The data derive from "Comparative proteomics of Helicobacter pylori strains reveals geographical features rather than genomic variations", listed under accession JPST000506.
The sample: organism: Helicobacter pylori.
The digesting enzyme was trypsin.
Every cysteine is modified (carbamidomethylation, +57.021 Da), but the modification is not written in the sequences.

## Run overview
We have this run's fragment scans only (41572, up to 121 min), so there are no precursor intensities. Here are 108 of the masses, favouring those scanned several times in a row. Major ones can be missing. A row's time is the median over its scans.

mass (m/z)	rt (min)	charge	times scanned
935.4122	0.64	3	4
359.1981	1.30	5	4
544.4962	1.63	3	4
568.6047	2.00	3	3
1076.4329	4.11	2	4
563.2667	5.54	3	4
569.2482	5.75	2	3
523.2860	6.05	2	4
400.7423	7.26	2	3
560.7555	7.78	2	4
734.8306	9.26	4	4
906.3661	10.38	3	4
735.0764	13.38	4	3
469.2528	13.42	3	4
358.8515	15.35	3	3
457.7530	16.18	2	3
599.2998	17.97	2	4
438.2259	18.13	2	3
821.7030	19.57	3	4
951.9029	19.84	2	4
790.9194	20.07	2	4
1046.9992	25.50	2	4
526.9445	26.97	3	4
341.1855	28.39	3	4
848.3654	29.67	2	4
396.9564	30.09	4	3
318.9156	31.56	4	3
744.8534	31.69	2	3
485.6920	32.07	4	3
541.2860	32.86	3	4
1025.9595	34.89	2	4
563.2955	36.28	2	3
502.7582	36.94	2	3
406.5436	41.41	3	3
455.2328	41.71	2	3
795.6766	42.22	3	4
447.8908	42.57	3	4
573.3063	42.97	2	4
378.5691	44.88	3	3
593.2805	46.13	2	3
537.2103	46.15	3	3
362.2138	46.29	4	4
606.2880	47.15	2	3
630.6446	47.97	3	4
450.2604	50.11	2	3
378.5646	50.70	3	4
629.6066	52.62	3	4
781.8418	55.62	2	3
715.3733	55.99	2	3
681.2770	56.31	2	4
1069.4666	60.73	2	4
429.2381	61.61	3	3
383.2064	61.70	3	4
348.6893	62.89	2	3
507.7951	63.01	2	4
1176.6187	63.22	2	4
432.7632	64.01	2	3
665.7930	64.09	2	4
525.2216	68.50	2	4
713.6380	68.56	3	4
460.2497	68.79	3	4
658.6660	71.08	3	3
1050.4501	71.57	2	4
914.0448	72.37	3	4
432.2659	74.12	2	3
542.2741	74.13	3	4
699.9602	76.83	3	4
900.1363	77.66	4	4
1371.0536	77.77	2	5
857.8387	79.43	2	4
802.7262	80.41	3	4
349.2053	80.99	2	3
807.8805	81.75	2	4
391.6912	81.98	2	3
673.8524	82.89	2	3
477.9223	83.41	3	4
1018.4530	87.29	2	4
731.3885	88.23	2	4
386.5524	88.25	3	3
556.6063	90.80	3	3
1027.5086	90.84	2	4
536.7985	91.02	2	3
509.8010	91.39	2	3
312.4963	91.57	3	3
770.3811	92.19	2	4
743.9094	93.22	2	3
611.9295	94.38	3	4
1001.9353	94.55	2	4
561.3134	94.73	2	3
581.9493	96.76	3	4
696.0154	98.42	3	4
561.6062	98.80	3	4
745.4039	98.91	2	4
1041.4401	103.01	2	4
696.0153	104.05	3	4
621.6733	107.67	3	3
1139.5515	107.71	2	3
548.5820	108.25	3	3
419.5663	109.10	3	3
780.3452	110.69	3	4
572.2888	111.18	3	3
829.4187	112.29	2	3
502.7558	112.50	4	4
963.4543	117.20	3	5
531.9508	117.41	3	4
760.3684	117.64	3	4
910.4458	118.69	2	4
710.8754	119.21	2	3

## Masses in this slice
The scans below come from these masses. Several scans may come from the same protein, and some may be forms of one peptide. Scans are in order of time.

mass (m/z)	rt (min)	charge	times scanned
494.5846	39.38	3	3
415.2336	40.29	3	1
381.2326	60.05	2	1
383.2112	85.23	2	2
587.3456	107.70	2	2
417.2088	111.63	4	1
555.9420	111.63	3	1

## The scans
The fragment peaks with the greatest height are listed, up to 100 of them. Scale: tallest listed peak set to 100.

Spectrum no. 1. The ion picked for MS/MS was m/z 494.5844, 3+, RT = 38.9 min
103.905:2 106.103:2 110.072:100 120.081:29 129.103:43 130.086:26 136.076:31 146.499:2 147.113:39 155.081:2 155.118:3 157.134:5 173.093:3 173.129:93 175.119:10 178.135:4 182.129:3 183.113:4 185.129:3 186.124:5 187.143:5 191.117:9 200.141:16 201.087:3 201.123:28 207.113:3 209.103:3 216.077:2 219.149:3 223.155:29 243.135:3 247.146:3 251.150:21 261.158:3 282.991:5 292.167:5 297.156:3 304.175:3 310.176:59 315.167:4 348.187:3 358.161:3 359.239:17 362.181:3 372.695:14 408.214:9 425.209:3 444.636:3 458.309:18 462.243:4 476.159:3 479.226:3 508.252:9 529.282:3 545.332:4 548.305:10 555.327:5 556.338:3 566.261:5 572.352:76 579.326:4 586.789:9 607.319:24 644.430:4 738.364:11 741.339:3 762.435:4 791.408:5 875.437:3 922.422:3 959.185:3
Possible peptides: {"HIEQVHALEDYK": "confident"}
Source protein: a variant or close relative of Dihydroorotate dehydrogenase (quinone) (pyrD, O25655)
Assigned peaks: 110.072 Imm-H, 129.103 y1-H2O, 130.086 y1-NH3, 136.076 Imm-Y, 147.113 y1, 157.134 int(AL-CO), 185.129 int(AL), 209.103 int(HA), 223.155 a2, 243.135 int(IE), 251.150 b2, 292.167 y2-H2O, 310.176 y2, 358.161 int(LED), 362.181 b3-H2O, 372.695 b6++, 408.214 b7++, 425.209 y3, 508.252 b4, 529.282 b9++, 579.326 a5, 586.789 b10++, 607.319 b5, 738.364 y6, 875.437 y7

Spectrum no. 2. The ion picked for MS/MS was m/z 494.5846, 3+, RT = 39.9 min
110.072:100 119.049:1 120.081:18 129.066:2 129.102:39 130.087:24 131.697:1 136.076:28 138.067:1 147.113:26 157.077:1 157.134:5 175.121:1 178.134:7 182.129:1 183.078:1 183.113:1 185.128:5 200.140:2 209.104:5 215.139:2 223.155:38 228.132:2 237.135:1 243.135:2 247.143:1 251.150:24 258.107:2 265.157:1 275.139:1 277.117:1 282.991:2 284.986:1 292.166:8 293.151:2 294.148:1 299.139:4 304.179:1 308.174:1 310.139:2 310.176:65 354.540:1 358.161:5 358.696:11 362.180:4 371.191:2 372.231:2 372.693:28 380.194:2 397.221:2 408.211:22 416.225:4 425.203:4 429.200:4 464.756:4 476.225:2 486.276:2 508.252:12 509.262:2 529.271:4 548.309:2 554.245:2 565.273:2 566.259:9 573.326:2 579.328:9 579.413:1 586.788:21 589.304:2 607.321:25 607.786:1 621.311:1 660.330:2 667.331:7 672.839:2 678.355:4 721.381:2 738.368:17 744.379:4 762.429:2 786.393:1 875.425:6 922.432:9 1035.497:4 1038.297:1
The same precursor as scan 1. Shared peaks include that scan's b7++, b9++, b10++, y1, y2, y3, y6 and y7.
Possible peptides: {"HIEQVHALEDYK": "confident"}
Source protein: a variant or close relative of Dihydroorotate dehydrogenase (quinone) (pyrD, O25655)
Assigned peaks: 110.072 Imm-H, 129.102 y1-H2O, 130.087 y1-NH3, 136.076 Imm-Y, 147.113 y1, 157.134 int(AL-CO), 185.128 int(AL), 200.140 int(QV-CO), 209.104 int(HA), 215.139 int(IE-CO), 223.155 a2, 228.132 int(QV), 237.135 int(VH), 243.135 int(IE), 251.150 b2, 258.107 int(EQ), 292.166 y2-H2O, 293.151 y2-NH3, 308.174 int(VHA), 310.176 y2, 358.161 int(LED), 362.180 b3-H2O, 371.191 int(IEQ), 372.693 b6++, 380.194 b3, 408.211 b7++, 425.203 y3, 429.200 int(ALED), 464.756 b8++, 508.252 b4, 529.271 b9++, 554.245 y4, 579.328 a5, 586.788 b10++, 589.304 b5-H2O, 607.321 b5, 607.786 y10-NH3++, 667.331 y5, 672.839 y11++, 738.368 y6, 744.379 b6, 875.425 y7

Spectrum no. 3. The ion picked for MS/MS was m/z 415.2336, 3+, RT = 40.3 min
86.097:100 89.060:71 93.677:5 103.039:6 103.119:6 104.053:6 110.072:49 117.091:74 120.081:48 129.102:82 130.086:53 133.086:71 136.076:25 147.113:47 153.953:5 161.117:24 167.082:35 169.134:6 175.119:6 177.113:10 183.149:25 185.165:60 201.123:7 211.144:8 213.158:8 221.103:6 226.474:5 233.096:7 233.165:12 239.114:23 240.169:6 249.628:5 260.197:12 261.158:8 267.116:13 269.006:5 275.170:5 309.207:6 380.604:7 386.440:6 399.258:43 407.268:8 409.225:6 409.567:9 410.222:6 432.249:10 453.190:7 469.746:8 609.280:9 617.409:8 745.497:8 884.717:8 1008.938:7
Possible peptides: {"EMTHKPLFLK": "fairly confident"}
Source protein: Dihydroorotate dehydrogenase (quinone) (pyrD, O25655)
Assigned peaks: 86.097 Imm-L/I, 104.053 Imm-M, 110.072 Imm-H, 120.081 Imm-F, 129.102 y1-H2O, 130.086 y1-NH3, 147.113 y1, 233.096 a2, 260.197 y2, 309.207 y5++, 407.268 y3, 409.225 precursor-H2O+++, 609.280 b5-H2O, 617.409 y5, 745.497 y6

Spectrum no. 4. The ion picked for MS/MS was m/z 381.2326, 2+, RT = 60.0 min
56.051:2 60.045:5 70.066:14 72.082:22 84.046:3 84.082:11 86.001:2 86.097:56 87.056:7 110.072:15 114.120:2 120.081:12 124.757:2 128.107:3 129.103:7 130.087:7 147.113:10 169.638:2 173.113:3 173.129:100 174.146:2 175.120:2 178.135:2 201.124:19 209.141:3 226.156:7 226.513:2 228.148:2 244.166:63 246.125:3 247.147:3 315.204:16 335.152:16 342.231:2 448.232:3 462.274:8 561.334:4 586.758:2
Possible peptides: {"SLVFAPK": "confident"}
Source protein: Dihydroorotate dehydrogenase (quinone) (pyrD, O25655)
Assigned peaks: 60.045 a1, 70.066 Imm-P, 72.082 Imm-V, 84.082 Imm-K-NH3, 86.097 Imm-L/I, 120.081 Imm-F, 129.103 y1-H2O, 130.087 y1-NH3, 147.113 y1, 173.129 a2, 201.124 b2, 226.156 y2-H2O, 244.166 y2, 247.147 int(VF), 315.204 y3, 462.274 y4

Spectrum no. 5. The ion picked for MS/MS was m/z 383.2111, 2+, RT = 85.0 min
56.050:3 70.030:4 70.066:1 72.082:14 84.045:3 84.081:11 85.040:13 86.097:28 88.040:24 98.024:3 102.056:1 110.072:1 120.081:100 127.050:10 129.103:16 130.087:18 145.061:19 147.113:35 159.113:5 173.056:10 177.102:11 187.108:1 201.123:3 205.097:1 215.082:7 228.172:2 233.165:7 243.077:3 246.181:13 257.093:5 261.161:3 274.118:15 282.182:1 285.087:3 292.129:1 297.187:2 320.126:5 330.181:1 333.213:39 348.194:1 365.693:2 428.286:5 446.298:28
Possible peptides: {"DGFLSVK": "confident"}
Source protein: Dihydroorotate dehydrogenase (quinone) (pyrD, O25655)
Assigned peaks: 72.082 Imm-V, 84.081 Imm-K-NH3, 86.097 Imm-L/I, 88.040 a1, 120.081 Imm-F, 129.103 y1-H2O, 130.087 y1-NH3, 145.061 a2, 147.113 y1, 159.113 int(SV-CO), 173.056 b2, 177.102 int(GF-CO), 187.108 int(SV), 201.123 int(LS), 205.097 int(GF), 228.172 y2-H2O, 233.165 int(FL-CO), 246.181 y2, 261.161 int(FL), 292.129 a3, 297.187 y5++, 320.126 b3, 330.181 int(FLS-H2O), 333.213 y3, 348.194 int(FLS), 428.286 y4-H2O, 446.298 y4

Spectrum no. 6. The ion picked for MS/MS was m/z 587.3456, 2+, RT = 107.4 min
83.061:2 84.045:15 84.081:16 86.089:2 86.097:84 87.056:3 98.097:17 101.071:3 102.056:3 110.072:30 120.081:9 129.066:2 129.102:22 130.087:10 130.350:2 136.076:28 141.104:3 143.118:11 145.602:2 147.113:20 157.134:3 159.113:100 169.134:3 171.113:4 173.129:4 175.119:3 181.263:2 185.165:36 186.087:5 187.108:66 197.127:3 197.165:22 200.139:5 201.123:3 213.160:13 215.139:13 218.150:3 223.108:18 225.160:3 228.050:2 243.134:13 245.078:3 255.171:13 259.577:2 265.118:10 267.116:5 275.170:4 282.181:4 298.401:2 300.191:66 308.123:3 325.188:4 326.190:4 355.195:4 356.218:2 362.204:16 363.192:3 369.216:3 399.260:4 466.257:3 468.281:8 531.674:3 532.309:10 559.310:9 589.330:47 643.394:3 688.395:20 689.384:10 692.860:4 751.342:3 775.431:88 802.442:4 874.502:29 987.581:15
Possible peptides: {"SVLVSVGGISGAK": "confident"}
Source protein: a variant or close relative of Dihydroorotate dehydrogenase (quinone) (pyrD, O25655)
Assigned peaks: 84.081 Imm-K-NH3, 86.097 Imm-L/I, 101.071 int(GA-CO), 129.066 int(GA), 129.102 y1-H2O, 130.087 y1-NH3, 143.118 int(GI-CO), 147.113 y1, 159.113 a2, 171.113 int(GI), 185.165 int(VL-CO), 187.108 b2, 200.139 y2-H2O, 201.123 y2-NH3, 213.160 int(VL), 218.150 y2, 275.170 y3, 282.181 b3-H2O, 300.191 b3, 362.204 y4, 399.260 b4, 468.281 b5-H2O, 532.309 y6, 589.330 y7, 688.395 y8, 775.431 y9, 874.502 y10, 987.581 y11

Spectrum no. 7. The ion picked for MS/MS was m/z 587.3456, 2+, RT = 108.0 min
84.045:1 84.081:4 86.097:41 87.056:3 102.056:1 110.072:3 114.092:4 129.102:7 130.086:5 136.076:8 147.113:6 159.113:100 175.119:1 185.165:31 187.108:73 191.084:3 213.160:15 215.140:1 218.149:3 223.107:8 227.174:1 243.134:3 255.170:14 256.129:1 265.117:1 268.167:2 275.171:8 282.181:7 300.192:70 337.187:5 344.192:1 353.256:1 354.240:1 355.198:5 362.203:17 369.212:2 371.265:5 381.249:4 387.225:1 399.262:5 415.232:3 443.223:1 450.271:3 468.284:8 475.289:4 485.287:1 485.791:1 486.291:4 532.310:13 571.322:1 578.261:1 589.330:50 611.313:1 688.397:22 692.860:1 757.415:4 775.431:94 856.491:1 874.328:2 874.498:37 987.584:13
The same precursor as scan 6. Recurring here: that scan's y3, y4, y6, y7, y8, y9, y10 and y11.
Possible peptides: {"SVLVSVGGISGAK": "confident"}
Source protein: a variant or close relative of Dihydroorotate dehydrogenase (quinone) (pyrD, O25655)
Assigned peaks: 84.081 Imm-K-NH3, 86.097 Imm-L/I, 129.102 y1-H2O, 130.086 y1-NH3, 147.113 y1, 159.113 a2, 185.165 int(VL-CO), 187.108 b2, 213.160 int(VL), 218.149 y2, 275.171 y3, 282.181 b3-H2O, 300.192 b3, 344.192 y4-H2O, 362.203 y4, 371.265 a4, 381.249 b4-H2O, 399.262 b4, 468.284 b5-H2O, 475.289 y5, 485.287 y11-H2O++, 485.791 y11-H2O++ M+1, 486.291 b5, 532.310 y6, 571.322 y7-H2O, 589.330 y7, 688.397 y8, 757.415 y9-H2O, 775.431 y9, 856.491 y10-H2O, 874.498 y10, 987.584 y11

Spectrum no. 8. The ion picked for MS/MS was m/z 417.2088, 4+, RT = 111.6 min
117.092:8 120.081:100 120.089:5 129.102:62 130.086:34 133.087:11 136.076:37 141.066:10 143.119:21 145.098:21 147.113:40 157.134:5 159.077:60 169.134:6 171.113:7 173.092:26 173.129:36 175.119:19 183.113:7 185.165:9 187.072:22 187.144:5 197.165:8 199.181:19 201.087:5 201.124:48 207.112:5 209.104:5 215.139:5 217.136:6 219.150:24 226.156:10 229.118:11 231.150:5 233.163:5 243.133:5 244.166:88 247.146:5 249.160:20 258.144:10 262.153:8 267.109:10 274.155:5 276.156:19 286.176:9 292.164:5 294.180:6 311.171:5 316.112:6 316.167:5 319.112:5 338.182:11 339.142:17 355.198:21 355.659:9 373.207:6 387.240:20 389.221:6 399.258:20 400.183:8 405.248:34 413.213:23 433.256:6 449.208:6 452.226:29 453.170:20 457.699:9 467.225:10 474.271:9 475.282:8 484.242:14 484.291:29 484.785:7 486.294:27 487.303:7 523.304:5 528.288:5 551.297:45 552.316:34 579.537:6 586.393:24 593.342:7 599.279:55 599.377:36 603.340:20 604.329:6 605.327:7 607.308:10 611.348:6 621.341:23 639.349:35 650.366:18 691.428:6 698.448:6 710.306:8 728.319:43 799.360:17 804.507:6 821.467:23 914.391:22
Possible peptides: {"KYLFSLDAEDAHEK": "leaning", "KYLFSIDAEDAHEK": "doubtful"}
The sequence fits with Ile and with Leu.
Source protein: Dihydroorotate dehydrogenase (quinone) (pyrD, O25655)
Assigned peaks, taking the likeliest candidate: 120.081 Imm-F, 129.102 y1-H2O, 130.086 y1-NH3, 136.076 Imm-Y, 147.113 y1, 207.112 y3++, 258.144 y2-H2O, 274.155 b2-H2O, 276.156 y2, 292.164 b2, 311.171 b5-H2O++, 316.112 int(DAE), 355.659 y6-H2O++, 387.240 b3-H2O, 400.183 y7++, 405.248 b3, 413.213 y3, 453.170 int(EDAH), 457.699 y8++, 467.225 y4-NH3, 484.242 y4, 552.316 b4, 599.279 y5, 621.341 b5-H2O, 639.349 b5, 710.306 y6-H2O, 728.319 y6, 799.360 y7, 914.391 y8

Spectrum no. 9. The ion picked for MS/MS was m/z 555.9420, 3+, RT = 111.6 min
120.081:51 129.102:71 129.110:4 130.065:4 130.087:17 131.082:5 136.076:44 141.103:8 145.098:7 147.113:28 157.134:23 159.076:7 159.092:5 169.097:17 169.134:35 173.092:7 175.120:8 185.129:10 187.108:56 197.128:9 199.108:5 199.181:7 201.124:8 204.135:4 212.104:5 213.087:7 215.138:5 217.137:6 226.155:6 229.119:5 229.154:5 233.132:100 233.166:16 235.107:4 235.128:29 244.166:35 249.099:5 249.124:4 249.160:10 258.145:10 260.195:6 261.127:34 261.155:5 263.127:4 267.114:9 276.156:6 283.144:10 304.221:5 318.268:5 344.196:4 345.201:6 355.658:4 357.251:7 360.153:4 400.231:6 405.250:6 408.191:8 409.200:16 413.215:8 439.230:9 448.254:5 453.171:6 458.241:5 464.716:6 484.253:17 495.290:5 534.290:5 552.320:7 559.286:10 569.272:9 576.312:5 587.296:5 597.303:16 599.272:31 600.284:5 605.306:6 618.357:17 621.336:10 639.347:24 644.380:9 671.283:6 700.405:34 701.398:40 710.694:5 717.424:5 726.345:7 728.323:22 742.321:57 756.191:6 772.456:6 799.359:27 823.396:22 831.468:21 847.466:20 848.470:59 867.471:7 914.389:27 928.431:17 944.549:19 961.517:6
Possible peptides: {"KYLFSLDAEDAHEK": "leaning", "KYLFSIDAEDAHEK": "doubtful"}
The sequence fits with Ile and with Leu.
Source protein: Dihydroorotate dehydrogenase (quinone) (pyrD, O25655)
Assigned peaks, taking the likeliest candidate: 120.081 Imm-F, 129.102 y1-H2O, 130.087 y1-NH3, 136.076 Imm-Y, 147.113 y1, 258.145 y2-H2O, 276.156 y2, 355.658 y6-H2O++, 405.250 b3, 413.215 y3, 453.171 int(EDAH), 484.253 y4, 552.320 b4, 621.336 b5-H2O, 639.347 b5, 728.323 y6, 799.359 y7, 867.471 b7, 914.389 y8

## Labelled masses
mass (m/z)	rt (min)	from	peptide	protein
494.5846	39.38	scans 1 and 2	HIEQVHALEDYK	a variant or close relative of pyrD
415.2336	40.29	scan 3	EMTHKPLFLK	pyrD
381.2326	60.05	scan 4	SLVFAPK	pyrD
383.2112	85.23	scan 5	DGFLSVK	pyrD
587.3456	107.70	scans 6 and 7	SVLVSVGGISGAK	a variant or close relative of pyrD
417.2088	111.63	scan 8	KYLFSLDAEDAHEK (I or L uncertain)	pyrD
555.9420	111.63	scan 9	KYLFSLDAEDAHEK (I or L uncertain)	pyrD

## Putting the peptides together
- Scans 1, 2, 3, 4, 5, 6, 7, 8 and 9: 6 peptides of Dihydroorotate dehydrogenase (quinone) (pyrD, O25655) or of its close relatives.